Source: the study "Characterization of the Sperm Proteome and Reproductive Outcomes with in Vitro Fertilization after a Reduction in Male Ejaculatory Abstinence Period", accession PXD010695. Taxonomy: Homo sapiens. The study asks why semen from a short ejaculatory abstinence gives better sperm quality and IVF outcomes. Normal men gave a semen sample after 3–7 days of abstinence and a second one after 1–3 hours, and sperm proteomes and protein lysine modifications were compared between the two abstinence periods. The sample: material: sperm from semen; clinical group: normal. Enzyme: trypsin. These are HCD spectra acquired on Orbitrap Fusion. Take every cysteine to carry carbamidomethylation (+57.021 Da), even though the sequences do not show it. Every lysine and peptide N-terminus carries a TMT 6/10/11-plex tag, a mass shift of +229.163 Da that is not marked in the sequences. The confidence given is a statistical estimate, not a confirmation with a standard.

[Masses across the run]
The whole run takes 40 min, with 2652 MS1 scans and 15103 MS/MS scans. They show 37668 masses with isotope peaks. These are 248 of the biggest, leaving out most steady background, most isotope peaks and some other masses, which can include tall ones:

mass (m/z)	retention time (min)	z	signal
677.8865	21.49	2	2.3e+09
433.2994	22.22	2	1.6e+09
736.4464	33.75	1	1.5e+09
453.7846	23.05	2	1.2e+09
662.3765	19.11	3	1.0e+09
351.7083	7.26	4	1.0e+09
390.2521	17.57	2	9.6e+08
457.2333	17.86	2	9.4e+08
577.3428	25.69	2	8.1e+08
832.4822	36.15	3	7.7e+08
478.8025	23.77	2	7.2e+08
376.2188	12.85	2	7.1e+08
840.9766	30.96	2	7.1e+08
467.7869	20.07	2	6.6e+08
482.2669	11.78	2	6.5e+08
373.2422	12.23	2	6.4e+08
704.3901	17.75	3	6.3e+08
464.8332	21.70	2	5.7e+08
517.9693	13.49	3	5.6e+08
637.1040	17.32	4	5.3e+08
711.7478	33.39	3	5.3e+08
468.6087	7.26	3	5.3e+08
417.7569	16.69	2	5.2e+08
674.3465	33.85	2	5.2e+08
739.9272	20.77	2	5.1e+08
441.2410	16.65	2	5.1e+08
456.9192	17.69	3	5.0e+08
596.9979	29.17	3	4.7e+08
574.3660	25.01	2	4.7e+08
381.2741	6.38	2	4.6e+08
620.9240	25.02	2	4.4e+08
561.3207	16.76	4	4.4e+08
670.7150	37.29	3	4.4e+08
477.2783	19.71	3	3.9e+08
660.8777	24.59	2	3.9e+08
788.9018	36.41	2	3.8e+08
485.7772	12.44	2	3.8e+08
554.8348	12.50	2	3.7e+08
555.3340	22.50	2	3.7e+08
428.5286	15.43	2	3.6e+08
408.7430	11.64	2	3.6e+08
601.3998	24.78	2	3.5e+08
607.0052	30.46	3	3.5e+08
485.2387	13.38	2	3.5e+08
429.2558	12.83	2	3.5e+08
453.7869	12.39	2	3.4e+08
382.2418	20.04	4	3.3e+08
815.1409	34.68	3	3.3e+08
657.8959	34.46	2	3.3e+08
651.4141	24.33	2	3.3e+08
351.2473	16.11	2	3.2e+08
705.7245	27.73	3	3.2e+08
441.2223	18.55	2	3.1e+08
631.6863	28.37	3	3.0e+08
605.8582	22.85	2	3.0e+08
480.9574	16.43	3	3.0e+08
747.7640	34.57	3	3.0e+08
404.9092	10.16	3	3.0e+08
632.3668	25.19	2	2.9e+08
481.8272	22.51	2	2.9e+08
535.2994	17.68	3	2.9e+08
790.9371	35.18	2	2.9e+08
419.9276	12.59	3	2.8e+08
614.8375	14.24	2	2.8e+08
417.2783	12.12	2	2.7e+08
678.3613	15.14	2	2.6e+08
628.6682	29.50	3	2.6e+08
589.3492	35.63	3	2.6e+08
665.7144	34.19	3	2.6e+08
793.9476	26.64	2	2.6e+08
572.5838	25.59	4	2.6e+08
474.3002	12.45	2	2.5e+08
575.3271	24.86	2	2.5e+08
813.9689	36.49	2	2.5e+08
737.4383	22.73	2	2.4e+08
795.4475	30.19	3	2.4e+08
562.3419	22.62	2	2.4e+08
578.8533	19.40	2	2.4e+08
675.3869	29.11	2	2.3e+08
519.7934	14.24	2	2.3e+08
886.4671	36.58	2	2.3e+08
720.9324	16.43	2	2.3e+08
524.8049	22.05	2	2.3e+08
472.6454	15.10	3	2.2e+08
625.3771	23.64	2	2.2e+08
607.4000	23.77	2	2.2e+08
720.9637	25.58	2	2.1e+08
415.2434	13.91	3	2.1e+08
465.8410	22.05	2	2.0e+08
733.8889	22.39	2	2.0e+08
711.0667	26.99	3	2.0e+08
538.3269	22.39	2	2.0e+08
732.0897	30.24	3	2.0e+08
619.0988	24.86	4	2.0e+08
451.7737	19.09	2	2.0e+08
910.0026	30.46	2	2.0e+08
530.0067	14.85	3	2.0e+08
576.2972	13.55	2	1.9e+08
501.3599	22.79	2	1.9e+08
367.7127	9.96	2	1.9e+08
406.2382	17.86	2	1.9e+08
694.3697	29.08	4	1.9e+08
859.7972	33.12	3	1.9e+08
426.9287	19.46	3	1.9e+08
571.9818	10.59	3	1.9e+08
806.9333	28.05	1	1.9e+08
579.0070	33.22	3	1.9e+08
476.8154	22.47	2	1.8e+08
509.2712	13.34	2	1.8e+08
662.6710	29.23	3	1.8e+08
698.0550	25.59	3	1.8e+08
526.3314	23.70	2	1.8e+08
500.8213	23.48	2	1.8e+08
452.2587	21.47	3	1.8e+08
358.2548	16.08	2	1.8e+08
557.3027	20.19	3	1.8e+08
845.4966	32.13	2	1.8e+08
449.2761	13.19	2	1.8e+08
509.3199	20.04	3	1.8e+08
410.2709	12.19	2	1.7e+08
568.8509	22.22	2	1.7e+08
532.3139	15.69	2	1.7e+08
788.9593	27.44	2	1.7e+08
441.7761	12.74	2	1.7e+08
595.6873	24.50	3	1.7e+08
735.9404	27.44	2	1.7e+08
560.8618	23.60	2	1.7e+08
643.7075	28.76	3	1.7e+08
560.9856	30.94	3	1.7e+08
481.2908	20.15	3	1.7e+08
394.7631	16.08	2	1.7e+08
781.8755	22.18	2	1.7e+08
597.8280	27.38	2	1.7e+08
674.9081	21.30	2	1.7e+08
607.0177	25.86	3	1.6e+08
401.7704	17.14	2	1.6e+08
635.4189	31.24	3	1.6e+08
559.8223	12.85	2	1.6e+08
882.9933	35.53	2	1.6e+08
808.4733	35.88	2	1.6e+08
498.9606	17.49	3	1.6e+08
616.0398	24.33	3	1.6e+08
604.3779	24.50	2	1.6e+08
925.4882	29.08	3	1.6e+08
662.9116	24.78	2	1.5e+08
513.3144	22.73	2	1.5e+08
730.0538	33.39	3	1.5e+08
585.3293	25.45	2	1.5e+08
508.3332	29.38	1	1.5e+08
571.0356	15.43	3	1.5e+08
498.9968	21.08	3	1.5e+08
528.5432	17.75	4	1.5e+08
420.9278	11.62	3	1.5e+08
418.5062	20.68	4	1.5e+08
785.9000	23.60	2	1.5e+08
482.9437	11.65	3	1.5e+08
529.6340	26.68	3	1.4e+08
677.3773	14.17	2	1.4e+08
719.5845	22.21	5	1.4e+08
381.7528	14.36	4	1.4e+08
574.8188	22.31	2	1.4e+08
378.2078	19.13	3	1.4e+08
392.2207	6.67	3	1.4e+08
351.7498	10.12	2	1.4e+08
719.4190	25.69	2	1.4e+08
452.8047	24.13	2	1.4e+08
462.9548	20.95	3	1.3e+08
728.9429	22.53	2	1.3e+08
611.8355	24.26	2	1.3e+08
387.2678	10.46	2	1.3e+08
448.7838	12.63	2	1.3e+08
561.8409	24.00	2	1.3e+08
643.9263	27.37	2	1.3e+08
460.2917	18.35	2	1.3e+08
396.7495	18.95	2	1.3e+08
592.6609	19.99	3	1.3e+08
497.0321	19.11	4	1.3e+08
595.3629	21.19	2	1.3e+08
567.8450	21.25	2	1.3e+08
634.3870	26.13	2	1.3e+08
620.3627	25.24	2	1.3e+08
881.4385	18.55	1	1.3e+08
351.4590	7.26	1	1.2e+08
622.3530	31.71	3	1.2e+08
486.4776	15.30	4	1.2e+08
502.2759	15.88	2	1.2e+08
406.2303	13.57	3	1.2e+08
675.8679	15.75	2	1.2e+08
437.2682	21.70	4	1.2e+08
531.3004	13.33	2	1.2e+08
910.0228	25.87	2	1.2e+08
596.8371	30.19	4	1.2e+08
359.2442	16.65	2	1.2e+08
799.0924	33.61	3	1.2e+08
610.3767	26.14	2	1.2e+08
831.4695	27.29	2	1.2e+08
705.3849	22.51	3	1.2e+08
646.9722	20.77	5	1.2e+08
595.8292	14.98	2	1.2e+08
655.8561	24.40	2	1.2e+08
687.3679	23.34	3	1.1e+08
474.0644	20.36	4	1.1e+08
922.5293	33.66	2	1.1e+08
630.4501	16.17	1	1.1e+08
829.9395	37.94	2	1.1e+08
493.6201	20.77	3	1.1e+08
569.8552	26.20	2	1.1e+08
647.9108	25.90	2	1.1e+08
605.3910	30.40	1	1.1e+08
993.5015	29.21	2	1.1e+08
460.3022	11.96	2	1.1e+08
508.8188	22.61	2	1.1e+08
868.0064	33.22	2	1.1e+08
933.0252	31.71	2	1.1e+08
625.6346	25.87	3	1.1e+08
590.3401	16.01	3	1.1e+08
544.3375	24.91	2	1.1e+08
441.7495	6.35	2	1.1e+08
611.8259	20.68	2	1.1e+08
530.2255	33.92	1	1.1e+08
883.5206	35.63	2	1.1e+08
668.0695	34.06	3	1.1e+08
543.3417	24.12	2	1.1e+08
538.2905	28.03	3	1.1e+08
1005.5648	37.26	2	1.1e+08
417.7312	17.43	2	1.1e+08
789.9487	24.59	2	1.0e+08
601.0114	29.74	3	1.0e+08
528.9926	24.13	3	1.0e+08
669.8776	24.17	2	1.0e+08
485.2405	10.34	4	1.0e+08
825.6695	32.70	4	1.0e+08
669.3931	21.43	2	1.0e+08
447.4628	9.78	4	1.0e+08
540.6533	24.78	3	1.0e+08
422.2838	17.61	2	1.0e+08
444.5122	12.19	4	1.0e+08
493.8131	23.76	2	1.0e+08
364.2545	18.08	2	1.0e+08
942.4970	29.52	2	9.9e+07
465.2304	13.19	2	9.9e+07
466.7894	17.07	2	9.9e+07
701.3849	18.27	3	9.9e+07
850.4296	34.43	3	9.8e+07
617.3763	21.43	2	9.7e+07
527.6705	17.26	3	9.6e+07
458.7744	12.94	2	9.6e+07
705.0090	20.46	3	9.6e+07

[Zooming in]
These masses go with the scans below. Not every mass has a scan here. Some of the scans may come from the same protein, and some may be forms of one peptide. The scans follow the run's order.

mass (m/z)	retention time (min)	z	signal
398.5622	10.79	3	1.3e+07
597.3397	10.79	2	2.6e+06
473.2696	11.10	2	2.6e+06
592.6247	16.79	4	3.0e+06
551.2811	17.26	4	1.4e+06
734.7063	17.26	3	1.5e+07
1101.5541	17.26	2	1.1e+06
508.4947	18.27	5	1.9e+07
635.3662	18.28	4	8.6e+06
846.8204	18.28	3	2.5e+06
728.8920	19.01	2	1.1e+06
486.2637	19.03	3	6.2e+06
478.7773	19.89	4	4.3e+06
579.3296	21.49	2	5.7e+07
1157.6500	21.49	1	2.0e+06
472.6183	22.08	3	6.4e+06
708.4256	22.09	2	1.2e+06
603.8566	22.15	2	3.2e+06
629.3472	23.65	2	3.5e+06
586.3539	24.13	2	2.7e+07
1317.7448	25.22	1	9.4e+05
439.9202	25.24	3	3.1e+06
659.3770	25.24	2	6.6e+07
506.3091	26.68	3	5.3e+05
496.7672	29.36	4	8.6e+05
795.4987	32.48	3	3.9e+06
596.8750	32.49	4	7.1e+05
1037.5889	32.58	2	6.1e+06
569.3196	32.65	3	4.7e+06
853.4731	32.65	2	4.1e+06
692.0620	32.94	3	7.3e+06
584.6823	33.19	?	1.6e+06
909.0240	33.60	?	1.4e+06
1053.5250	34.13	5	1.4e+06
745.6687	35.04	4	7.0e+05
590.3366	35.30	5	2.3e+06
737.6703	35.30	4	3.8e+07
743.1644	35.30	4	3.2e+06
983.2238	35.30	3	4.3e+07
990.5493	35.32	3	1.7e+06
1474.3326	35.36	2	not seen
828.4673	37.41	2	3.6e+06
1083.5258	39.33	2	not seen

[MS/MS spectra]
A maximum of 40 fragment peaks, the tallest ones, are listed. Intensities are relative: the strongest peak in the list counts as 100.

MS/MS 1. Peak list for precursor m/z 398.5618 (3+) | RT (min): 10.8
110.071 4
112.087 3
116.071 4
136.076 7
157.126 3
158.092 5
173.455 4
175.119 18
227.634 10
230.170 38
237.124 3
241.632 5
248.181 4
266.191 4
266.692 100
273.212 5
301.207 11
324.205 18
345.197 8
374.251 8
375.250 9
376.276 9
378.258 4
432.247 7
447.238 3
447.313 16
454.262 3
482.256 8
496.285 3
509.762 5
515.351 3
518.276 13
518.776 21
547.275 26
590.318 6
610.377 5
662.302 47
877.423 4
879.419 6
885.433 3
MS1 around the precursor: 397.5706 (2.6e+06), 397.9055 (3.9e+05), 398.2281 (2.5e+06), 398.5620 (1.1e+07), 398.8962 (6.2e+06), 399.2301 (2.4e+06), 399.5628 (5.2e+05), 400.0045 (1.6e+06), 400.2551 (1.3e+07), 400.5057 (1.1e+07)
Candidate peptides:
1. AMDDGVK (confidence 90%)
Protein: Sorting nexin-9 (SNX9, Q9Y5X1)
Fragment ions:
- y1, 376.276
- y6^2, 447.238
- b1, 301.207
- b2, 432.247
- b3, 547.275
- b4, 662.302
- a1, 273.212
- cleaved tag, 230.170

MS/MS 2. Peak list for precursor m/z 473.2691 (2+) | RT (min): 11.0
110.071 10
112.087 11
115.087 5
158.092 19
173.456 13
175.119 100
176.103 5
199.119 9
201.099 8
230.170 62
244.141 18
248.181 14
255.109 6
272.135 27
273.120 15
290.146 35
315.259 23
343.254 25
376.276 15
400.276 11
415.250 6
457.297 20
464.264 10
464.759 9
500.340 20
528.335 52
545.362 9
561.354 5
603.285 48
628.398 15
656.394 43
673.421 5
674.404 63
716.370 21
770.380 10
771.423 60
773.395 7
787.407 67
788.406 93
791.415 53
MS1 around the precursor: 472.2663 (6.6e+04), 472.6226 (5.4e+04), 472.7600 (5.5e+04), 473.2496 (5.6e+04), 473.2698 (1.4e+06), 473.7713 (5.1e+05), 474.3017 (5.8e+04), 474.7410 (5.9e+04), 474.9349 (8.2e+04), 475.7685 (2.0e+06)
Candidate peptides:
1. IGGAQN(+0.98)R (confidence 99%)
Protein: Macrophage migration inhibitory factor (MIF, P14174)
Fragment ions:
- y1, 175.119
- y2, 290.146
- y6, 603.285
- b1, 343.254
- b2, 400.276
- b3, 457.297
- b4, 528.335
- b5, 656.394
- b6, 771.423
- y1-17, 158.092
- y2-18, 272.135
- y2-17, 273.120
- a1, 315.259
- a4, 500.340
- a5, 628.398
- precursor-18^2, 464.264
- precursor-17^2, 464.759
- imm R-17, 112.087
- cleaved tag, 230.170

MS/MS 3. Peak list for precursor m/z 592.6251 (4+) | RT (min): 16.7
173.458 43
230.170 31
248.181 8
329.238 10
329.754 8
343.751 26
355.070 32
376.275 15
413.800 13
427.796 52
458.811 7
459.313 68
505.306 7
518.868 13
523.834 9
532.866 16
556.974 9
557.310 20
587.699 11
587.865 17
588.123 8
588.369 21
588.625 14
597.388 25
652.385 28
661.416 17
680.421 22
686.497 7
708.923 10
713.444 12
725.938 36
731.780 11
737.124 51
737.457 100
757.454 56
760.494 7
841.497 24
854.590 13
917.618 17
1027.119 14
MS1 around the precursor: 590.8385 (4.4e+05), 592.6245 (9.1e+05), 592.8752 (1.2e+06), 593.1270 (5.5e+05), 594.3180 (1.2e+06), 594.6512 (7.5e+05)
Candidate peptides:
1. VKPAPIEQEPSKK (confidence 99%)
Protein: Serine--tRNA ligase, cytoplasmic (SARS1, P49591)
Fragment ions:
- y1, 376.275
- y4, 917.618
- y4^2, 459.313
- y5^2, 523.834
- y6^2, 587.865
- y7^2, 652.385
- y8^2, 708.923
- y9^2, 757.454
- y9^3, 505.306
- y11^2, 841.497
- y12^3, 680.421
- b1, 329.238
- b2, 686.497
- b2^2, 343.751
- b4, 854.590
- b4^2, 427.796
- b6^2, 532.866
- b7^2, 597.388
- b8^2, 661.416
- b9^2, 725.938
- precursor-18^4, 588.123
- precursor-17^4, 588.369
- cleaved tag, 230.170
- precursor-17^4 M+1, 588.625

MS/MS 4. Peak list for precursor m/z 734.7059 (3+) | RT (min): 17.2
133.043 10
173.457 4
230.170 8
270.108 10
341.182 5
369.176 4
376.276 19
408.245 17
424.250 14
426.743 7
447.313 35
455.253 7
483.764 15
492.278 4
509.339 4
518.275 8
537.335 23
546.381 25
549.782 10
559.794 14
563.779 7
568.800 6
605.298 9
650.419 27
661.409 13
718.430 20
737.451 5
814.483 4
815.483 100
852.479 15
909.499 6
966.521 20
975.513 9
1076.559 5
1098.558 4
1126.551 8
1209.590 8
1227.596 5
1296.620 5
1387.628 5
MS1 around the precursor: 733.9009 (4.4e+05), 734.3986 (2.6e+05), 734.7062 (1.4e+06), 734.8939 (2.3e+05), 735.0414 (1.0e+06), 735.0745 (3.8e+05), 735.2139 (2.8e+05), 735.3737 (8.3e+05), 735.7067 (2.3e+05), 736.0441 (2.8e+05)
Candidate peptides:
1. GHIISDGGCTCPGDVAK (confidence 99%)
Protein: GMP reductase 1 (GMPR, P36959)
Fragment ions:
- y1, 376.276
- y2, 447.313
- y3, 546.381
- y4, 661.409
- y5, 718.430
- y6, 815.483
- y6^2, 408.245
- y7, 975.513
- y8, 1076.559
- b2, 424.250
- b3, 537.335
- b4, 650.419
- b5, 737.451
- b6, 852.479
- b6^2, 426.743
- b7, 909.499
- b7^2, 455.253
- b8, 966.521
- b8^2, 483.764
- b9, 1126.551
- b9^2, 563.779
- b10, 1227.596
- b11, 1387.628
- b10-18, 1209.590
- b10-18^2, 605.298
- a3, 509.339
- a9, 1098.558
- internal PGD, 270.108
- internal PGDV, 369.176
- imm C(cam), 133.043
- cleaved tag, 230.170

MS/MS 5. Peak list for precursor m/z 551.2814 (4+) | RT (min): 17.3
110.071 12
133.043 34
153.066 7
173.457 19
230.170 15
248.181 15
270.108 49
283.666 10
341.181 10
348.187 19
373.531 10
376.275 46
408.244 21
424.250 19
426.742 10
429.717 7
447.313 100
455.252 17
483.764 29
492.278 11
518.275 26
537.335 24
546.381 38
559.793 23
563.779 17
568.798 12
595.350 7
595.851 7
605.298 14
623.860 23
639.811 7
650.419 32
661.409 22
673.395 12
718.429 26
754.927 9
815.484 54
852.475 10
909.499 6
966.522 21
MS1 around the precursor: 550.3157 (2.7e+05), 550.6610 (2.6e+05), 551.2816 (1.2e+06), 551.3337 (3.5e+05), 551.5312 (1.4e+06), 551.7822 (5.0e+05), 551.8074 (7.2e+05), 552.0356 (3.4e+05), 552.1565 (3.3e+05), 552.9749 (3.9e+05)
The same neutral mass as scan 4, in a different charge state and at about the same time. Recurring here: scan 4's b9^2, y1, y2, y3, y4, y5, y6 and y6^2.
Candidate peptides:
1. GHIISDGGCTCPGDVAK (confidence 99%)
Protein: GMP reductase 1 (GMPR, P36959)
Fragment ions:
- y1, 376.275
- y2, 447.313
- y3, 546.381
- y4, 661.409
- y5, 718.429
- y6, 815.484
- y6^2, 408.244
- b2, 424.250
- b3, 537.335
- b4, 650.419
- b6, 852.475
- b6^2, 426.742
- b7, 909.499
- b7^2, 455.252
- b8, 966.522
- b8^2, 483.764
- b9^2, 563.779
- b10-18^2, 605.298
- internal PGD, 270.108
- imm H, 110.071
- imm C(cam), 133.043
- cleaved tag, 230.170

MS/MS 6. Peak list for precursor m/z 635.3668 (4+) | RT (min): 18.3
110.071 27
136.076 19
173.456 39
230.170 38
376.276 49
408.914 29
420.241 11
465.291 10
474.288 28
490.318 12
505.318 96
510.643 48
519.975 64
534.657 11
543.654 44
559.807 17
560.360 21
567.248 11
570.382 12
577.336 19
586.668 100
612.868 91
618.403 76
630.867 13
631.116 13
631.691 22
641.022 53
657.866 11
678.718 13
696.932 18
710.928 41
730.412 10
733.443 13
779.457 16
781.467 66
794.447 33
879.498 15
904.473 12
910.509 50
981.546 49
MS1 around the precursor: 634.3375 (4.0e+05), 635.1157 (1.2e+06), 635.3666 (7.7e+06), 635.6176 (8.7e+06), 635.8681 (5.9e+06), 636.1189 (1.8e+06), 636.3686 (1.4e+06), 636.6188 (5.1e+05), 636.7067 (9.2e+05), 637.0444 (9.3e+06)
Candidate peptides:
1. VLQCHKPVHAEYLEK (confidence 99%)
Protein: Diphosphoinositol polyphosphate phosphohydrolase 2 (NUDT4, Q9NZJ9) (or a close relative)
Fragment ions:
- y1, 376.276
- y2, 505.318
- y3, 618.403
- y4, 781.467
- y5, 910.509
- y6, 981.546
- y7^2, 559.807
- y9^2, 657.866
- b3, 570.382
- b4, 730.412
- b6^2, 612.868
- b6^3, 408.914
- b8^2, 710.928
- b8^3, 474.288
- b9^2, 779.457
- b9^3, 519.975
- b10^3, 543.654
- b11^2, 879.498
- b11^3, 586.668
- b12^3, 641.022
- b13^3, 678.718
- precursor-18^4, 630.867
- precursor-17^4, 631.116
- imm H, 110.071
- imm Y, 136.076
- cleaved tag, 230.170

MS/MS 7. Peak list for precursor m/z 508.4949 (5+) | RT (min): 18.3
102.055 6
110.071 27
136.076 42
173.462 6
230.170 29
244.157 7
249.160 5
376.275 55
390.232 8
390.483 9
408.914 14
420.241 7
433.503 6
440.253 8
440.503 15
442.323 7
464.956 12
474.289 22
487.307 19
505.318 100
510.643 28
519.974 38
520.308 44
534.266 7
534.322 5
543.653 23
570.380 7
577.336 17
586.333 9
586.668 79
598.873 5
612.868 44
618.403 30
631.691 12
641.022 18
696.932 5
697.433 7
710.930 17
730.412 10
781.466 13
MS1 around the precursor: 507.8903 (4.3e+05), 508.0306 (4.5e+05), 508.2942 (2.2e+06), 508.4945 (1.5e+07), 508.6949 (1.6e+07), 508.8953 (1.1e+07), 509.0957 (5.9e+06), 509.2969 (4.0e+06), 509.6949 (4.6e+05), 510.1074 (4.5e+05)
Same neutral mass as scan 6, at another charge and at about the same time. Recurring here: that scan's b9^3, b10^3, b11^3, b12^3, y1, y2, y3 and y4.
Candidate peptides:
1. VLQCHKPVHAEYLEK (confidence 99%)
Protein: Diphosphoinositol polyphosphate phosphohydrolase 2 (NUDT4, Q9NZJ9) (or a close relative)
Fragment ions:
- y1, 376.275
- y2, 505.318
- y3, 618.403
- y4, 781.466
- b2, 442.323
- b3, 570.380
- b4, 730.412
- b6^2, 612.868
- b6^3, 408.914
- b8^2, 710.930
- b8^3, 474.289
- b9^3, 519.974
- b10^3, 543.653
- b11^3, 586.668
- b12^3, 641.022
- y2-18, 487.307
- y2-18^2, 244.157
- internal PVHAE, 534.266
- imm E, 102.055
- imm H, 110.071
- imm Y, 136.076
- cleaved tag, 230.170
- b9^3 M+1, 520.308

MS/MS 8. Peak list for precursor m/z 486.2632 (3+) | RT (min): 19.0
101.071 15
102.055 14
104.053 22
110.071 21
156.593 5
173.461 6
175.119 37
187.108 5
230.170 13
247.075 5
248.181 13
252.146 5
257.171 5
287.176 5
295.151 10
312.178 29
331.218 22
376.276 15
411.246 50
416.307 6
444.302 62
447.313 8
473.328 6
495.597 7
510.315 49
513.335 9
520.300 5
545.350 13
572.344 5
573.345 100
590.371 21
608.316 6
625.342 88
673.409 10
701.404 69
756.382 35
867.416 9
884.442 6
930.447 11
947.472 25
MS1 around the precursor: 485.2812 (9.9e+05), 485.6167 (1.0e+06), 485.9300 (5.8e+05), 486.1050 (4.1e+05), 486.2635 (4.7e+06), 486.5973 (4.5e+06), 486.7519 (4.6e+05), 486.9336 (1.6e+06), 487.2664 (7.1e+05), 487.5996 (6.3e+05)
Candidate peptides:
1. TLEQMDVVHR (confidence 99%)
Protein: Dipeptidase 1 (DPEP1, P16444)
Fragment ions:
- y1, 175.119
- y2, 312.178
- y2^2, 156.593
- y3, 411.246
- y4, 510.315
- y5, 625.342
- y6, 756.382
- y7, 884.442
- b1, 331.218
- b2, 444.302
- b3, 573.345
- b4, 701.404
- b6, 947.472
- y2-17, 295.151
- y5-17, 608.316
- y7-17, 867.416
- b6-17, 930.447
- a2, 416.307
- a3, 545.350
- a4, 673.409
- internal MD, 247.075
- imm Q, 101.071
- imm E, 102.055
- imm M, 104.053
- imm H, 110.071
- cleaved tag, 230.170

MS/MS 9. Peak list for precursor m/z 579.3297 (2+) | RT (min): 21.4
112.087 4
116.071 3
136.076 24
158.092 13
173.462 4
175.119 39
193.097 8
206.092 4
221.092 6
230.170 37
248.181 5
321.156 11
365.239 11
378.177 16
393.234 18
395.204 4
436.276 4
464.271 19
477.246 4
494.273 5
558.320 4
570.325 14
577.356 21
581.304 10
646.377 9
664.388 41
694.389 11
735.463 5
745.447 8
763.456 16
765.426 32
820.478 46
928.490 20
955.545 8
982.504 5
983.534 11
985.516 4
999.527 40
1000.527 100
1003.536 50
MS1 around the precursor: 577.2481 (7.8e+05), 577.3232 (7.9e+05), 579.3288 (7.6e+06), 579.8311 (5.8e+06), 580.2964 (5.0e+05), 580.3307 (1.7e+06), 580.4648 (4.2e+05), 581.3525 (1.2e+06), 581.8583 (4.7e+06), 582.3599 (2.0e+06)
Candidate peptides:
1. YALSVGYR (confidence 99%)
Protein: Aldo-keto reductase family 1 member A1 (AKR1A1, P14550)
Fragment ions:
- y1, 175.119
- y3, 395.204
- y4, 494.273
- y5, 581.304
- y6, 694.389
- y7, 765.426
- b1, 393.234
- b2, 464.271
- b3, 577.356
- b4, 664.388
- b5, 763.456
- b6, 820.478
- b7, 983.534
- y1-17, 158.092
- y2-17, 321.156
- y3-17, 378.177
- y4-17, 477.246
- b4-18, 646.377
- b5-18, 745.447
- a1, 365.239
- a2, 436.276
- a5, 735.463
- a7, 955.545
- precursor-18^2, 570.325
- internal GY-28, 193.097
- internal GY, 221.092
- imm R-17, 112.087
- imm Y, 136.076
- cleaved tag, 230.170

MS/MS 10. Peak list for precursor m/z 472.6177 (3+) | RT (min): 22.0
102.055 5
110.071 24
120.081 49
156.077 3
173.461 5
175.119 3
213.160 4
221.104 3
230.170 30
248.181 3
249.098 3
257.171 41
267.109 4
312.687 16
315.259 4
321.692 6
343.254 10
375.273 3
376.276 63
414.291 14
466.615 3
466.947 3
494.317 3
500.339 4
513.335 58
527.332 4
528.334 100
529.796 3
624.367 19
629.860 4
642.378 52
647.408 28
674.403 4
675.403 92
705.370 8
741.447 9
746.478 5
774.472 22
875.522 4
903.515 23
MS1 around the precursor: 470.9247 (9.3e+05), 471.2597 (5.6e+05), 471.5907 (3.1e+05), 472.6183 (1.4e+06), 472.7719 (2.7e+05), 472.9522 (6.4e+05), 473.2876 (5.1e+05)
Candidate peptides:
1. IANFVEHK (confidence 99%)
Protein: SEC23-interacting protein (SEC23IP, Q9Y6Y8)
Fragment ions:
- y1, 376.276
- y2, 513.335
- y2^2, 257.171
- y3, 642.378
- y3^2, 321.692
- y4, 741.447
- b1, 343.254
- b2, 414.291
- b3, 528.334
- b4, 675.403
- b5, 774.472
- b6, 903.515
- y3-18, 624.367
- y3-18^2, 312.687
- a1, 315.259
- a3, 500.339
- a4, 647.408
- a5, 746.478
- a6, 875.522
- precursor-18^3, 466.615
- precursor-17^3, 466.947
- internal EH-18, 249.098
- internal EH, 267.109
- imm E, 102.055
- imm H, 110.071
- imm F, 120.081
- cleaved tag, 230.170

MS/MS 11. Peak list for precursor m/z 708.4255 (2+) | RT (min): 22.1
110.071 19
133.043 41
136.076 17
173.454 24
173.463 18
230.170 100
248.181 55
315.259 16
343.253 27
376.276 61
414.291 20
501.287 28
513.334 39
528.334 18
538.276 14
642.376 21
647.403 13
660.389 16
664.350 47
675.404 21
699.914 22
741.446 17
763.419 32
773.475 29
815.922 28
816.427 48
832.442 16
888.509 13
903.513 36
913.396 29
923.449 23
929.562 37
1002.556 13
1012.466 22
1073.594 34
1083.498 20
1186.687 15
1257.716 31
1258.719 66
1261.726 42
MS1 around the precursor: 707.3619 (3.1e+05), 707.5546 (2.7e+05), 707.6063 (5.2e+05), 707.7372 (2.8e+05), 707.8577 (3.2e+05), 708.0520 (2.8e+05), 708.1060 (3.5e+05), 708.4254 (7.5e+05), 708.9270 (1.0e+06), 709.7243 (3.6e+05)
The same neutral mass as scan 10, in a different charge state and at about the same time. Shared peaks include scan 10's b2, b3, b4, b6, y1, y2, y3 and y4.
Candidate peptides:
1. IANFVEHK (confidence 99%)
Protein: SEC23-interacting protein (SEC23IP, Q9Y6Y8)
Fragment ions:
- y1, 376.276
- y2, 513.334
- y3, 642.376
- y4, 741.446
- y5, 888.509
- y6, 1002.556
- y7, 1073.594
- b1, 343.253
- b2, 414.291
- b3, 528.334
- b4, 675.404
- b6, 903.513
- a1, 315.259
- a4, 647.403
- precursor-17^2, 699.914
- imm H, 110.071
- cleaved tag, 230.170

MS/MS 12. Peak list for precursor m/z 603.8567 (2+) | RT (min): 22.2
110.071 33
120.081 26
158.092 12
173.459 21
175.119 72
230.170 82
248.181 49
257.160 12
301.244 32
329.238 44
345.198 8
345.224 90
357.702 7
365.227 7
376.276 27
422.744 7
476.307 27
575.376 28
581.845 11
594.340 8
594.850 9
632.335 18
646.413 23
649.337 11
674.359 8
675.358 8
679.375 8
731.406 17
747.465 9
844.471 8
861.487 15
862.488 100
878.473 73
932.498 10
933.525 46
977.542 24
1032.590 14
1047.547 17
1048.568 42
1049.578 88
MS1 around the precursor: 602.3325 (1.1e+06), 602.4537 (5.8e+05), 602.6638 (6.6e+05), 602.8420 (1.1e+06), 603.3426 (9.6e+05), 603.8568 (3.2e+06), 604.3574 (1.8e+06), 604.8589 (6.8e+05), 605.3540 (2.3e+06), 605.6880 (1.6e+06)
Candidate peptides:
1. VFVATDAVR (confidence 99%)
Protein: GDP-fucose protein O-fucosyltransferase 2 (POFUT2, Q9Y2G5)
Fragment ions:
- y1, 175.119
- y3, 345.224
- y6, 632.335
- y7, 731.406
- y8, 878.473
- b1, 329.238
- b2, 476.307
- b3, 575.376
- b4, 646.413
- b5, 747.465
- b6, 862.488
- b7, 933.525
- b8, 1032.590
- y1-17, 158.092
- y2-17, 257.160
- b6-18, 844.471
- a1, 301.244
- precursor-18^2, 594.850
- imm F, 120.081
- cleaved tag, 230.170

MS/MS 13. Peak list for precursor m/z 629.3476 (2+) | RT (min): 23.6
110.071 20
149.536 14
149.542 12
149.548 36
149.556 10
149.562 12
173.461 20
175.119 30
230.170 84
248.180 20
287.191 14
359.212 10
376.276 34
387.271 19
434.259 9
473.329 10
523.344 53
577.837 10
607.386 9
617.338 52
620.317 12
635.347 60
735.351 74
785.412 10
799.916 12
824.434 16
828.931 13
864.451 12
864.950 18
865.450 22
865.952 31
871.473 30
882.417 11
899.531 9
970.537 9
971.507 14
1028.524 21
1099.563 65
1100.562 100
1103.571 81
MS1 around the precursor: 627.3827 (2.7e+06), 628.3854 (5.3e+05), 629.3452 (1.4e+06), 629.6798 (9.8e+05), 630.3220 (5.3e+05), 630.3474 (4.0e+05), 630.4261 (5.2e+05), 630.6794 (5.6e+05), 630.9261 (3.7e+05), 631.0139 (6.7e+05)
Candidate peptides:
1. GFGEDFK (confidence 99%)
Protein: Beta-hexosaminidase subunit alpha (HEXA, P06865)
Fragment ions:
- y1, 376.276
- y2, 523.344
- y5, 824.434
- y6, 971.507
- b1, 287.191
- b2, 434.259
- b5, 735.351
- b6, 882.417
- cleaved tag, 230.170

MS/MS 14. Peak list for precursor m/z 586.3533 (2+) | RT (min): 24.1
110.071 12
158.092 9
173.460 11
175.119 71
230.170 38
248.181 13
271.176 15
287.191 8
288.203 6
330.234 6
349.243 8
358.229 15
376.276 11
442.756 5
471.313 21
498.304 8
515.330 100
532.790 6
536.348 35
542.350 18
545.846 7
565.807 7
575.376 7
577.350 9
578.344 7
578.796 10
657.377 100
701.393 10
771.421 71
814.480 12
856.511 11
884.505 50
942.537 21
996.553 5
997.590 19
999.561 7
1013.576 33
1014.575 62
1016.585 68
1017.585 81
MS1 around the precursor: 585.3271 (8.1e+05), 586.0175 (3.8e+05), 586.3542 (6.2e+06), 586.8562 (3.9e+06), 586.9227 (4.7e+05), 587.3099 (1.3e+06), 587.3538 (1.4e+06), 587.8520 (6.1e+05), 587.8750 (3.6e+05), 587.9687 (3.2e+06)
Candidate peptides:
1. GALADNLLR (confidence 99%)
Protein: Dipeptidase 1 (DPEP1, P16444)
Fragment ions:
- y1, 175.119
- y2, 288.203
- y4, 515.330
- y6, 701.393
- y7, 814.480
- b1, 287.191
- b2, 358.229
- b3, 471.313
- b4, 542.350
- b5, 657.377
- b6, 771.421
- b7, 884.505
- b8, 997.590
- y1-17, 158.092
- y2-17, 271.176
- y4-17, 498.304
- a2, 330.234
- a7, 856.511
- precursor-18^2, 577.350
- cleaved tag, 230.170

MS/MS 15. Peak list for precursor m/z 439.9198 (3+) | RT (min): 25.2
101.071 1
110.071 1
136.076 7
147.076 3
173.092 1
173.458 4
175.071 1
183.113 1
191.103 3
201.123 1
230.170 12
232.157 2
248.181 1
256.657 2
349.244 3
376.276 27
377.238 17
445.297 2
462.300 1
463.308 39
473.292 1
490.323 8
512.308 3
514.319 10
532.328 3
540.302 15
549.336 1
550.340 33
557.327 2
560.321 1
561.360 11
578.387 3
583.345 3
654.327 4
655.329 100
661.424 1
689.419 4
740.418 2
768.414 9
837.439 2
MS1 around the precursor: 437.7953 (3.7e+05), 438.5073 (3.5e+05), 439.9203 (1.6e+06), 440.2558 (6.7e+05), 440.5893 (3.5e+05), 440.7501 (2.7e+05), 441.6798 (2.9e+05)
Candidate peptides:
1. FYDLSSK (confidence 99%)
Protein: 26S proteasome non-ATPase regulatory subunit 13 (PSMD13, Q9UNM6)
Fragment ions:
- y1, 376.276
- y2, 463.308
- y2^2, 232.157
- y3, 550.340
- b1, 377.238
- b2, 540.302
- b3, 655.329
- b4, 768.414
- y2-18, 445.297
- y3-18, 532.328
- b5-18, 837.439
- a1, 349.244
- a2, 512.308
- a4, 740.418
- internal SS-28, 147.076
- internal SS, 175.071
- internal LS-18, 183.113
- internal LS, 201.123
- imm Y, 136.076
- cleaved tag, 230.170

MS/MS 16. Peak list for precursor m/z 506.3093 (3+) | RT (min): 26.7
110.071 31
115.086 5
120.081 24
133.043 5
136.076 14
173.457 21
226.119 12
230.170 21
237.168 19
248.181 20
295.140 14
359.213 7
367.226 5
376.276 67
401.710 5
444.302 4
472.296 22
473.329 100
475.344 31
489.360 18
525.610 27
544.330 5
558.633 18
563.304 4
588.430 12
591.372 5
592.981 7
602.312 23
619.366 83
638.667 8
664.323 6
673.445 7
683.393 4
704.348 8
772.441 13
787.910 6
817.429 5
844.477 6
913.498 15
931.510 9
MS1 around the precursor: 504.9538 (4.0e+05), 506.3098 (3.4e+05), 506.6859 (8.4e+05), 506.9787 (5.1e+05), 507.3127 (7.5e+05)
Candidate peptides:
1. EIFPQSLPK (confidence 99%)
Protein: Phosphatidylinositol 4,5-bisphosphate 3-kinase catalytic subunit beta isoform (PIK3CB, P42338)
Fragment ions:
- y1, 376.276
- y2, 473.329
- y2^2, 237.168
- y4, 673.445
- b1, 359.213
- b2, 472.296
- b3, 619.366
- b5, 844.477
- b6, 931.510
- b6-18, 913.498
- a2, 444.302
- a3, 591.372
- internal PQ, 226.119
- imm F, 120.081
- cleaved tag, 230.170

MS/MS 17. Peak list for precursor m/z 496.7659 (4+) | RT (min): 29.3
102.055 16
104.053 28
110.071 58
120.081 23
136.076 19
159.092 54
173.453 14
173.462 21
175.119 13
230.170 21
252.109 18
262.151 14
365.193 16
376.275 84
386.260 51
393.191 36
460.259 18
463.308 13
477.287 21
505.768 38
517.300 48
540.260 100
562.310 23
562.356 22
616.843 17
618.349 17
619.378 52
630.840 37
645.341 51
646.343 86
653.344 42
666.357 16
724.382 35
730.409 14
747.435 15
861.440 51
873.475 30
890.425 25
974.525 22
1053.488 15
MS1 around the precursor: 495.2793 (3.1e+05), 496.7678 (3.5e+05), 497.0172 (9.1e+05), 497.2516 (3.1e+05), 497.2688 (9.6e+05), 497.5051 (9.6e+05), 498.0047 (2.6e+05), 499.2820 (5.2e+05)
Candidate peptides:
1. VGMEINHLHALFMSR (confidence 99%)
Protein: SEC23-interacting protein (SEC23IP, Q9Y6Y8)
Fragment ions:
- y1, 175.119
- y2, 262.151
- y3, 393.191
- y4, 540.260
- y5, 653.344
- y6, 724.382
- y7, 861.440
- y8, 974.525
- b2, 386.260
- b3, 517.300
- b4, 646.343
- b6, 873.475
- b7^2, 505.768
- b8^2, 562.310
- b9^2, 630.840
- b10^2, 666.357
- a4, 618.349
- internal NH, 252.109
- internal INH, 365.193
- imm E, 102.055
- imm M, 104.053
- imm H, 110.071
- imm F, 120.081
- cleaved tag, 230.170
Likely interfering peptide: ETQGMNYWQGWK (4+, m/z 497.25): y1 376.275, b2 460.259, y2 562.356, y3 619.378, b4 645.341, y4 747.435, b6 890.425, b7 1053.488

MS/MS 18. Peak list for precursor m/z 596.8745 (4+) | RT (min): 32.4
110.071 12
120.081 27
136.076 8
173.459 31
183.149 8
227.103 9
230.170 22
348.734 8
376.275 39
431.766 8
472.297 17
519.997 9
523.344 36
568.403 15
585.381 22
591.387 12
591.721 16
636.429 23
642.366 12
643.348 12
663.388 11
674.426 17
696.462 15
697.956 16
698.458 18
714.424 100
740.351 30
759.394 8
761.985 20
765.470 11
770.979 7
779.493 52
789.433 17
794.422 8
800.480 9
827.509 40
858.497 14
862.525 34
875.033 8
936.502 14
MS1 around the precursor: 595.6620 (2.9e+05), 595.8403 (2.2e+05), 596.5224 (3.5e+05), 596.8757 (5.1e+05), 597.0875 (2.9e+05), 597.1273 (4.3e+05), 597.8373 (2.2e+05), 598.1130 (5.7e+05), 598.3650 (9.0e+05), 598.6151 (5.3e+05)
Candidate peptides:
1. EIIELPLKQPELFK (confidence 99%)
Protein: ATPase family gene 2 protein homolog A (AFG2A, Q8NB90)
Fragment ions:
- y1, 376.275
- y2, 523.344
- y3, 636.429
- y4, 765.470
- y5, 862.525
- y5^2, 431.766
- y7^2, 674.426
- y9^2, 779.493
- y9^3, 519.997
- b2, 472.297
- b3, 585.381
- b4, 714.424
- b5, 827.509
- b8^2, 697.956
- b9^2, 761.985
- b11^2, 875.033
- y9-17^2, 770.979
- internal PE, 227.103
- internal PLK, 568.403
- internal PLKQ, 696.462
- imm F, 120.081
- cleaved tag, 230.170
- b8^2 M+1, 698.458

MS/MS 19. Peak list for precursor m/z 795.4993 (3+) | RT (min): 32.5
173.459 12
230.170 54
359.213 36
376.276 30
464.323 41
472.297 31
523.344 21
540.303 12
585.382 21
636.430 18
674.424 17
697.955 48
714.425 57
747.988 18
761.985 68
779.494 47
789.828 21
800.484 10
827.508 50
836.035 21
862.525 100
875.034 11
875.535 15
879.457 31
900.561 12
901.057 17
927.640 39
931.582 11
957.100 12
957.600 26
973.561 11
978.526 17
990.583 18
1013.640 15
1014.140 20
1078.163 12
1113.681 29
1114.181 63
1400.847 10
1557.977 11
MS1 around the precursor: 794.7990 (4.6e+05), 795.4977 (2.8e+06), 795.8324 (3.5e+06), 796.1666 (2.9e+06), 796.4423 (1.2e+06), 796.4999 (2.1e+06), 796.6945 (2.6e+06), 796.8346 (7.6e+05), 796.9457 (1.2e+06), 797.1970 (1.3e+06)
The same neutral mass as scan 18, in a different charge state and at about the same time. Recurring here: that scan's b9^2, b11^2, y1, y2, y3, y5, y7^2 and y9^2.
Candidate peptides:
1. EIIELPLKQPELFK (confidence 99%)
Protein: ATPase family gene 2 protein homolog A (AFG2A, Q8NB90)
Fragment ions:
- y1, 376.276
- y2, 523.344
- y3, 636.430
- y5, 862.525
- y6, 990.583
- y7^2, 674.424
- y9, 1557.977
- y9^2, 779.494
- y10^2, 836.035
- y11^2, 900.561
- y12^2, 957.100
- y13^2, 1013.640
- b1, 359.213
- b2, 472.297
- b3, 585.382
- b4, 714.425
- b5, 827.508
- b8^2, 697.955
- b9^2, 761.985
- b11^2, 875.034
- b12^2, 931.582
- y6-17, 973.561
- precursor-17^3, 789.828
- cleaved tag, 230.170
- b11^2 M+1, 875.535
- y11^2 M+1, 901.057
- y12^2 M+1, 957.600
- y13^2 M+1, 1014.140

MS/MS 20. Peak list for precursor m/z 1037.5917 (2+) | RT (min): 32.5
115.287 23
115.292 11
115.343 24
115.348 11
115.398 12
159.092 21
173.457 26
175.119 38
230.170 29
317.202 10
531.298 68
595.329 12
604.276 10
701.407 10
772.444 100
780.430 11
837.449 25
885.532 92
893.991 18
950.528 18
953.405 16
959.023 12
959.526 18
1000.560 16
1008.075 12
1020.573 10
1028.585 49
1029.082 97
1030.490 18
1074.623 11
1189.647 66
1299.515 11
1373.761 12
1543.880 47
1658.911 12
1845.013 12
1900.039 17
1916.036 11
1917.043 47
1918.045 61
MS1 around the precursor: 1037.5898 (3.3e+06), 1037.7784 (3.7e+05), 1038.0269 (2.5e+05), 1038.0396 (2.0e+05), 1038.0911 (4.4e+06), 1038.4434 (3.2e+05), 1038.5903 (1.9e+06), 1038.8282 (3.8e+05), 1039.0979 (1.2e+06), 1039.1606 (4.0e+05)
Candidate peptides:
1. VSAVEVWGKEENLR (confidence 45%)
2. SVNGKEDAIWNLLR isolated at M+1 (confidence 15%)
More than one sequence is compatible with the scan.
Protein: Kinesin-like protein KIF26B (KIF26B, Q2KJY2), if the peptide is right
Fragment ions, assuming the first:
- y1, 175.119
- y4, 531.298
- y7, 1074.623
- y12, 1658.911
- b7, 1000.560
- b10, 1543.880
- b10^2, 772.444
- b12^2, 893.991
- b13, 1900.039
- b13^2, 950.528
- precursor-18^2, 1028.585
- precursor-17^2, 1029.082
- imm W, 159.092
- cleaved tag, 230.170

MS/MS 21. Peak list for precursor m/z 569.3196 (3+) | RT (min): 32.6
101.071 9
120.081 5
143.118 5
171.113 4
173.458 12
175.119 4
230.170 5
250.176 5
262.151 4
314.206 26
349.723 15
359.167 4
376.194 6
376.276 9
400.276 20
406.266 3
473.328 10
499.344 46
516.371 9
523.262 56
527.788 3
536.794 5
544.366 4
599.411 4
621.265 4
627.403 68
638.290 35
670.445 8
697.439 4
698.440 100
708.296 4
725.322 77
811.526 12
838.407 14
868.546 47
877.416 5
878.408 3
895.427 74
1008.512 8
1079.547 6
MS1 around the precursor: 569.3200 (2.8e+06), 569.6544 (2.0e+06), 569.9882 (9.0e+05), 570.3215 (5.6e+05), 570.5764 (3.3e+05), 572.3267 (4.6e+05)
Candidate peptides:
1. GLVQALGLSN(+0.98)FNSR (confidence 99%)
Protein: Aldo-keto reductase family 1 member A1 (AKR1A1, P14550)
Fragment ions:
- y1, 175.119
- y2, 262.151
- y3, 376.194
- y4, 523.262
- y5, 638.290
- y6, 725.322
- y7, 838.407
- y8, 895.427
- y9, 1008.512
- y10, 1079.547
- b2, 400.276
- b3, 499.344
- b4, 627.403
- b5, 698.440
- b6, 811.526
- b7, 868.546
- y3-17, 359.167
- y5-17, 621.265
- y6-17, 708.296
- y8-18, 877.416
- y8-17, 878.408
- a4, 599.411
- a5, 670.445
- internal LG-28, 143.118
- internal LG, 171.113
- imm Q, 101.071
- imm F, 120.081
- cleaved tag, 230.170

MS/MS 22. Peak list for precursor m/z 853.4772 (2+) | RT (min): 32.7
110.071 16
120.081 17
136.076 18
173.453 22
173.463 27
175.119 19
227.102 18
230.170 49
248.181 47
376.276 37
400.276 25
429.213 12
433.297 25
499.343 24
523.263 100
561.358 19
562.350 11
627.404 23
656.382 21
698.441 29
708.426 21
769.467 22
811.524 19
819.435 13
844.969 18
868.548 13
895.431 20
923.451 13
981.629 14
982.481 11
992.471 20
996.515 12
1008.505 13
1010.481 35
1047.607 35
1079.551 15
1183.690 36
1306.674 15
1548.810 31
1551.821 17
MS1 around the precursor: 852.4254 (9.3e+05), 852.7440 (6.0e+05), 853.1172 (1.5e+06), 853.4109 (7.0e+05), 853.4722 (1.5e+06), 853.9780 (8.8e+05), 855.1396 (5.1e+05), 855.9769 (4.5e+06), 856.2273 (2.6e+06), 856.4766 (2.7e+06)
Same neutral mass as scan 21, in a different charge state and at about the same time. Recurring here: that scan's b5, b6, b7, y1, y4, y8, y9 and y10.
Candidate peptides:
1. GLVQALGLSN(+0.98)FNSR (confidence 99%)
Protein: Aldo-keto reductase family 1 member A1 (AKR1A1, P14550)
Fragment ions:
- y1, 175.119
- y4, 523.263
- y8, 895.431
- y9, 1008.505
- y10, 1079.551
- y12, 1306.674
- b2, 400.276
- b3, 499.343
- b4, 627.404
- b5, 698.441
- b6, 811.524
- b7, 868.548
- b8, 981.629
- b10, 1183.690
- precursor-17^2, 844.969
- imm F, 120.081
- cleaved tag, 230.170

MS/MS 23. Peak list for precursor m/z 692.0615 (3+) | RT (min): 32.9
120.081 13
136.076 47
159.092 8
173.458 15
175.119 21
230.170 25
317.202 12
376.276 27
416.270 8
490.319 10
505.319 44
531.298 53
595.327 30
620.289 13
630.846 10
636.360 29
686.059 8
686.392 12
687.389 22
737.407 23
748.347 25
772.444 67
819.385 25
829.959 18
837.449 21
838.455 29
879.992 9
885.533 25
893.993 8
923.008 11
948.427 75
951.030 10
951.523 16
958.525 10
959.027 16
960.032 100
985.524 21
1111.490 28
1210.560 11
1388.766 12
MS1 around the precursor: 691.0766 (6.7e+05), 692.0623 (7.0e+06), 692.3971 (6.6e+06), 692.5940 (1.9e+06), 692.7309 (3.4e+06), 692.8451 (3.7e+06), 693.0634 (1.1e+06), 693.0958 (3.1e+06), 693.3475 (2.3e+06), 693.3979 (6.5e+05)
Candidate peptides:
1. VSAVEVWGKEENLR (confidence 90%)
Protein: Kinesin-like protein KIF26B (KIF26B, Q2KJY2)
Fragment ions:
- y1, 175.119
- y4, 531.298
- y8^2, 630.846
- y12^2, 829.959
- b2, 416.270
- b10^2, 772.444
- b12^2, 893.993
- precursor-18^3, 686.059
- precursor-17^3, 686.392
- imm W, 159.092
- cleaved tag, 230.170

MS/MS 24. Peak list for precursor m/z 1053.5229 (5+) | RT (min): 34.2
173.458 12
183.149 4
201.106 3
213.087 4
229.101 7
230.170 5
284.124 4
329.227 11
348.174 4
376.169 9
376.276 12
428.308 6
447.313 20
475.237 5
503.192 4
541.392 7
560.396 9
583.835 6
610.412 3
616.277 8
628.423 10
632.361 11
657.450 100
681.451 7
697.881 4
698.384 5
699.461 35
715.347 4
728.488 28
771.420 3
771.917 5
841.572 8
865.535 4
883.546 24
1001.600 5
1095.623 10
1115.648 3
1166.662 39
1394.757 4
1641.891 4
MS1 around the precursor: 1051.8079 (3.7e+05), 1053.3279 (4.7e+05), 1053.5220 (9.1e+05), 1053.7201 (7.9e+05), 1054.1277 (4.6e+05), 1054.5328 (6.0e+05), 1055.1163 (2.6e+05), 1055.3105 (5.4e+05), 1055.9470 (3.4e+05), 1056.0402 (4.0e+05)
Candidate peptides: unknown

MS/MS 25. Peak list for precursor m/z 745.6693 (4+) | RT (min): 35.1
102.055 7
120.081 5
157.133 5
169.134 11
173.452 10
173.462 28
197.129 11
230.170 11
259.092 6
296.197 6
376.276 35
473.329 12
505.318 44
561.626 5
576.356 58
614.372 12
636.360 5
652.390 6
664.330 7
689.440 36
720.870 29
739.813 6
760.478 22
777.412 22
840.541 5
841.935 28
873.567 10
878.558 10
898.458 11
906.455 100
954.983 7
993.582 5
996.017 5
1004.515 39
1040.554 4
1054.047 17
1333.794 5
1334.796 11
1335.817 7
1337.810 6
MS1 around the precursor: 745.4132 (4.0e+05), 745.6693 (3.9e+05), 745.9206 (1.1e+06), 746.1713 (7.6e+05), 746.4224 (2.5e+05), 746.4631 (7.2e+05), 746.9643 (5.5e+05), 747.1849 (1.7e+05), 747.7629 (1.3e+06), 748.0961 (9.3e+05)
Candidate peptides:
1. AW(+31.99)RDPDEPVLLEEPVVLALAEK (confidence 75%)
Protein: Aldo-keto reductase family 1 member A1 (AKR1A1, P14550), if the peptide is right
Fragment ions:
- y1, 376.276
- y2, 505.318
- y3, 576.356
- y4, 689.440
- y5, 760.478
- y6, 873.567
- b9^2, 664.330
- b10^2, 720.870
- b11^2, 777.412
- b12^2, 841.935
- b13^2, 906.455
- b14^2, 954.983
- b15^2, 1004.515
- b16^2, 1054.047
- internal PV-28, 169.134
- internal PV, 197.129
- internal EE, 259.092
- internal PVV, 296.197
- imm E, 102.055
- cleaved tag, 230.170

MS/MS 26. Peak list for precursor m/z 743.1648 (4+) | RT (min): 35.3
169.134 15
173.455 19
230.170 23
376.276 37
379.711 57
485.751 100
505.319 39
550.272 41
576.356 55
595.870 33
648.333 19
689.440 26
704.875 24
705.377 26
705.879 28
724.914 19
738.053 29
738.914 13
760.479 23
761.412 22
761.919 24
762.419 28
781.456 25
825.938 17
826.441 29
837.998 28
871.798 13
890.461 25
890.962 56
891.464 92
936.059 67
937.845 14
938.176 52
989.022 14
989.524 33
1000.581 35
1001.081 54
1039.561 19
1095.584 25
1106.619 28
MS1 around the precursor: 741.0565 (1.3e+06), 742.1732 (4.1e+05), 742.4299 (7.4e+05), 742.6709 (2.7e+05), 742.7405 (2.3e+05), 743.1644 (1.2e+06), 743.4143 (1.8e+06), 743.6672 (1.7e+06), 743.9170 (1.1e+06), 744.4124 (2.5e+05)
Candidate peptides: no peptide assigned

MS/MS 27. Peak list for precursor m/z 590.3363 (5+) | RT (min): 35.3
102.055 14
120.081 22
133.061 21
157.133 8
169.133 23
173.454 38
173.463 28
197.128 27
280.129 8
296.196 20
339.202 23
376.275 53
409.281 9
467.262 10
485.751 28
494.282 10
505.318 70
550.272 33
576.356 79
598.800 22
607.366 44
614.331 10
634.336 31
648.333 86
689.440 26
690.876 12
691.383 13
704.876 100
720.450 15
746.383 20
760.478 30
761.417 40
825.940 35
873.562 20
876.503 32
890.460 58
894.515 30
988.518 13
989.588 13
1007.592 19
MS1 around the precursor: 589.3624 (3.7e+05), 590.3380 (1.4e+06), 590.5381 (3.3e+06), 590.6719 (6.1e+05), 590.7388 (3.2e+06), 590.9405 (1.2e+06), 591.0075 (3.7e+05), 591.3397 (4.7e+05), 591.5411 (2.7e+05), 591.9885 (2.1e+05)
Candidate peptides:
1. AWRDPDEPVLLEEPVVLALAEK (confidence 99%)
Protein: Aldo-keto reductase family 1 member A1 (AKR1A1, P14550)
Fragment ions:
- y1, 376.275
- y2, 505.318
- y3, 576.356
- y4, 689.440
- y5, 760.478
- y6, 873.562
- y16^2, 989.588
- b6^2, 485.751
- b7^2, 550.272
- b8^2, 598.800
- b9^2, 648.333
- b10^2, 704.876
- b11^2, 761.417
- b12^2, 825.940
- b13^2, 890.460
- b15^2, 988.518
- internal PV-28, 169.133
- internal PV, 197.128
- internal PVV, 296.196
- internal PVVL, 409.281
- imm E, 102.055

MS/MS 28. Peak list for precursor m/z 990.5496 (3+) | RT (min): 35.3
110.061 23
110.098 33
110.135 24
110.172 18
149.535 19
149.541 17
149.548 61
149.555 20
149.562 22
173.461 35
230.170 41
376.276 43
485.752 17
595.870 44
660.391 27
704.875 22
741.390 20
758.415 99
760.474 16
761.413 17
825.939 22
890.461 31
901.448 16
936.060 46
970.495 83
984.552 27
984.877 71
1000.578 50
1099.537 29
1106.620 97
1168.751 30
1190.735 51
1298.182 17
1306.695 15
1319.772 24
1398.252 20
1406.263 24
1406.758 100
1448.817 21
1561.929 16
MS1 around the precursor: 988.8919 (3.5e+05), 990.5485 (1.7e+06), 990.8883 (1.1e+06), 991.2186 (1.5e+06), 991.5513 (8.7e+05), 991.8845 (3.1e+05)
Candidate peptides:
1. AWRDPDEPVLLEEPVVLALAEK with a sodium ion in place of a proton (+21.982 Da); the site is not settled (confidence 40%)
Protein: Aldo-keto reductase family 1 member A1 (AKR1A1, P14550), if the peptide is right
Fragment ions:
- y1, 376.276
- y5, 760.474
- y9, 1168.751
- y10, 1319.772
- y10^2, 660.391
- y11, 1448.817
- y15^2, 936.060
- y16^2, 1000.578
- y18^2, 1106.620
- b4, 758.415
- b6, 970.495
- b6^2, 485.752
- b7, 1099.537
- b10^2, 704.875
- b11^2, 761.413
- b12^2, 825.939
- b13^2, 901.448
- b4-17, 741.390
- precursor-18^3, 984.552
- precursor-17^3, 984.877
- cleaved tag, 230.170

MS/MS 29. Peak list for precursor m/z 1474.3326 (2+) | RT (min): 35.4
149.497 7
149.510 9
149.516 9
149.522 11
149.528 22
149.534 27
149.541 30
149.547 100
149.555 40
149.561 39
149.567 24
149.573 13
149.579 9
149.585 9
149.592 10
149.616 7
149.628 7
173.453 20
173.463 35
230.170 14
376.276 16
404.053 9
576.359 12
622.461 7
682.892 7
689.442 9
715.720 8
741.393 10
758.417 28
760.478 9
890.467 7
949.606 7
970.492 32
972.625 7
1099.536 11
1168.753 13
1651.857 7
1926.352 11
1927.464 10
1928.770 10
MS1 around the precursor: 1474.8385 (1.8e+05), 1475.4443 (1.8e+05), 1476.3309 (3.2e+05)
Same neutral mass as scan 27, in a different charge state and at about the same time. The peaks in common include that scan's b13^2, y1, y3, y4 and y5.
Candidate peptides:
1. AWRDPDEPVLLEEPVVLALAEK (confidence 90%)
Protein: Aldo-keto reductase family 1 member A1 (AKR1A1, P14550)
Fragment ions:
- y1, 376.276
- y3, 576.359
- y4, 689.442
- y5, 760.478
- y7, 972.625
- y9, 1168.753
- b4, 758.417
- b6, 970.492
- b7, 1099.536
- b13^2, 890.467
- b4-17, 741.393
- cleaved tag, 230.170

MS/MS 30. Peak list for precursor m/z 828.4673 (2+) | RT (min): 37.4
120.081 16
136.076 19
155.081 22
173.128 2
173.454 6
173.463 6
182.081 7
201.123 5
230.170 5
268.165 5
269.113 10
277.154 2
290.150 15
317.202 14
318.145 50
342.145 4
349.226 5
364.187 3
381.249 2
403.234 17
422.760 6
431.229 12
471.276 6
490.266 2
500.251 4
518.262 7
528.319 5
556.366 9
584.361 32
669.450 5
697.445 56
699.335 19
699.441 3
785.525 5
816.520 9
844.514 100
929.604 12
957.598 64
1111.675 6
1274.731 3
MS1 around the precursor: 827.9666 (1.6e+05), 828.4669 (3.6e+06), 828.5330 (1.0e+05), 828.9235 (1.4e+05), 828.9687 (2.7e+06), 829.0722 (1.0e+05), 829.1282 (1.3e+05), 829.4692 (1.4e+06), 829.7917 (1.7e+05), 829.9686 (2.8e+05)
Candidate peptides:
1. SPGIIFIPGYLSY (confidence 99%)
Protein: Palmitoyl-protein thioesterase ABHD10, mitochondrial (ABHD10, Q9NUJ1)
Fragment ions:
- y1, 182.081
- y2, 269.113
- y6, 699.335
- b1, 317.202
- b3, 471.276
- b4, 584.361
- b5, 697.445
- b6, 844.514
- b7, 957.598
- b9, 1111.675
- b10, 1274.731
- y3-18, 364.187
- a4, 556.366
- a5, 669.450
- a6, 816.520
- a7, 929.604
- internal PG, 155.081
- internal LS-28, 173.128
- internal LS, 201.123
- internal PGI, 268.165
- internal YL, 277.154
- internal PGY, 318.145
- internal PGII, 381.249
- internal IPGY, 431.229
- internal PGYLS, 518.262
- internal PGIIF, 528.319
- imm F, 120.081
- imm Y, 136.076
- cleaved tag, 230.170

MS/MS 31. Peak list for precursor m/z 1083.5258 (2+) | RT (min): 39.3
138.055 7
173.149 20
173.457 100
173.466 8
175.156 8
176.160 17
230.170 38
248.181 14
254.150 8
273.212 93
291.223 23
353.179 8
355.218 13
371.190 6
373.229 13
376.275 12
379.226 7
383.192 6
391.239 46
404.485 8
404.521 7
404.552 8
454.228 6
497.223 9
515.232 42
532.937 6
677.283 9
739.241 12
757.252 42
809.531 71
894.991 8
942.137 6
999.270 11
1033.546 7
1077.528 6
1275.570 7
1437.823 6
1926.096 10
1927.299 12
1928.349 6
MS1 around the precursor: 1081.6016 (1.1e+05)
Candidate peptides: no confident match

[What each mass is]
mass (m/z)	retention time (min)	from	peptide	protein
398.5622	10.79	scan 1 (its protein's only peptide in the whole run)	AMDDGVK	SNX9 (rests on one peptide)
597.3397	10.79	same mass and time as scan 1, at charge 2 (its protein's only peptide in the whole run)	AMDDGVK	SNX9 (rests on one peptide)
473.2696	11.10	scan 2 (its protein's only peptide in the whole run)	IGGAQN(+0.98)R	MIF (rests on one peptide)
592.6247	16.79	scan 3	VKPAPIEQEPSKK	SARS1
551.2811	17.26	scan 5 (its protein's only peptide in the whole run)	GHIISDGGCTCPGDVAK	GMPR (rests on one peptide)
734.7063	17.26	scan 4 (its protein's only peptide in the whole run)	GHIISDGGCTCPGDVAK	GMPR (rests on one peptide)
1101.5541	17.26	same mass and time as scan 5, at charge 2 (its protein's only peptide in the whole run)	GHIISDGGCTCPGDVAK	GMPR (rests on one peptide)
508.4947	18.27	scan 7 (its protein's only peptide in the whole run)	VLQCHKPVHAEYLEK	NUDT4 (or a close relative) (rests on one peptide)
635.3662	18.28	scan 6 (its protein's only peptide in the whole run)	VLQCHKPVHAEYLEK	NUDT4 (or a close relative) (rests on one peptide)
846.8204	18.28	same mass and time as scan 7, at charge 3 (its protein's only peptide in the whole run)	VLQCHKPVHAEYLEK	NUDT4 (or a close relative) (rests on one peptide)
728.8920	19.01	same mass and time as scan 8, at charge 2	TLEQMDVVHR	DPEP1
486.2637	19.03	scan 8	TLEQMDVVHR	DPEP1
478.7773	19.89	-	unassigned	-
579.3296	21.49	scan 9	YALSVGYR	AKR1A1
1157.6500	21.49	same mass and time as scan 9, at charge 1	YALSVGYR	AKR1A1
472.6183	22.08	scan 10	IANFVEHK	SEC23IP
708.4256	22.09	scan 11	IANFVEHK	SEC23IP
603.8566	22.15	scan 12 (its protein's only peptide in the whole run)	VFVATDAVR	POFUT2 (rests on one peptide)
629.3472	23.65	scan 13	GFGEDFK	HEXA
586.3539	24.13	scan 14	GALADNLLR	DPEP1
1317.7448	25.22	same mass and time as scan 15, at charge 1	FYDLSSK	PSMD13
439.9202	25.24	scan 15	FYDLSSK	PSMD13
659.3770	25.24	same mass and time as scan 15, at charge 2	FYDLSSK	PSMD13
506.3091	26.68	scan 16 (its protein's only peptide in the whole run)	EIFPQSLPK	PIK3CB (rests on one peptide)
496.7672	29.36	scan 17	VGMEINHLHALFMSR	SEC23IP
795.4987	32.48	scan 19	EIIELPLKQPELFK	AFG2A
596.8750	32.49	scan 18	EIIELPLKQPELFK	AFG2A
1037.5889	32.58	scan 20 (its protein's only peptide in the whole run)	VSAVEVWGKEENLR (only a guess)	KIF26B, if the peptide is right (rests on one peptide)
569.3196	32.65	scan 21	GLVQALGLSN(+0.98)FNSR	AKR1A1
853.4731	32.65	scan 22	GLVQALGLSN(+0.98)FNSR	AKR1A1
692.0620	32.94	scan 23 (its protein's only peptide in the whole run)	VSAVEVWGKEENLR	KIF26B (rests on one peptide)
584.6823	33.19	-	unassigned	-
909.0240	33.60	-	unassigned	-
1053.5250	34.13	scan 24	unassigned	-
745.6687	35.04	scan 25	AW(+31.99)RDPDEPVLLEEPVVLALAEK (uncertain)	AKR1A1, if the peptide is right
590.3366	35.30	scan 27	AWRDPDEPVLLEEPVVLALAEK	AKR1A1
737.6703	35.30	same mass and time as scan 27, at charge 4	AWRDPDEPVLLEEPVVLALAEK	AKR1A1
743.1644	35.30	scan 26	unassigned	-
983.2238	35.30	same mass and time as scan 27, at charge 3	AWRDPDEPVLLEEPVVLALAEK	AKR1A1
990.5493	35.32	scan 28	AWRDPDEPVLLEEPVVLALAEK plus a sodium ion in place of a proton (+21.982 Da), site not determined (only a guess)	AKR1A1, if the peptide is right
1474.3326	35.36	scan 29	AWRDPDEPVLLEEPVVLALAEK	AKR1A1
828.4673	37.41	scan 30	SPGIIFIPGYLSY	ABHD10
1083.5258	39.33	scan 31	unassigned	-

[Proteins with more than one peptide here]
- Scans 8 and 14: 2 peptides of Dipeptidase 1 (DPEP1, P16444). These scans cover residues 98-107 and 340-348 of its 411 residues.
- Scans 9, 21, 22, 27 and 29: 3 peptides of Aldo-keto reductase family 1 member A1 (AKR1A1, P14550). These scans cover residues 35-42, 154-167 and 219-240 of its 325 residues. Scans 25 and 28 may belong here too.
- Scans 10, 11 and 17: 2 peptides of SEC23-interacting protein (SEC23IP, Q9Y6Y8). These scans cover residues 555-569 and 696-703 of its 1000 residues.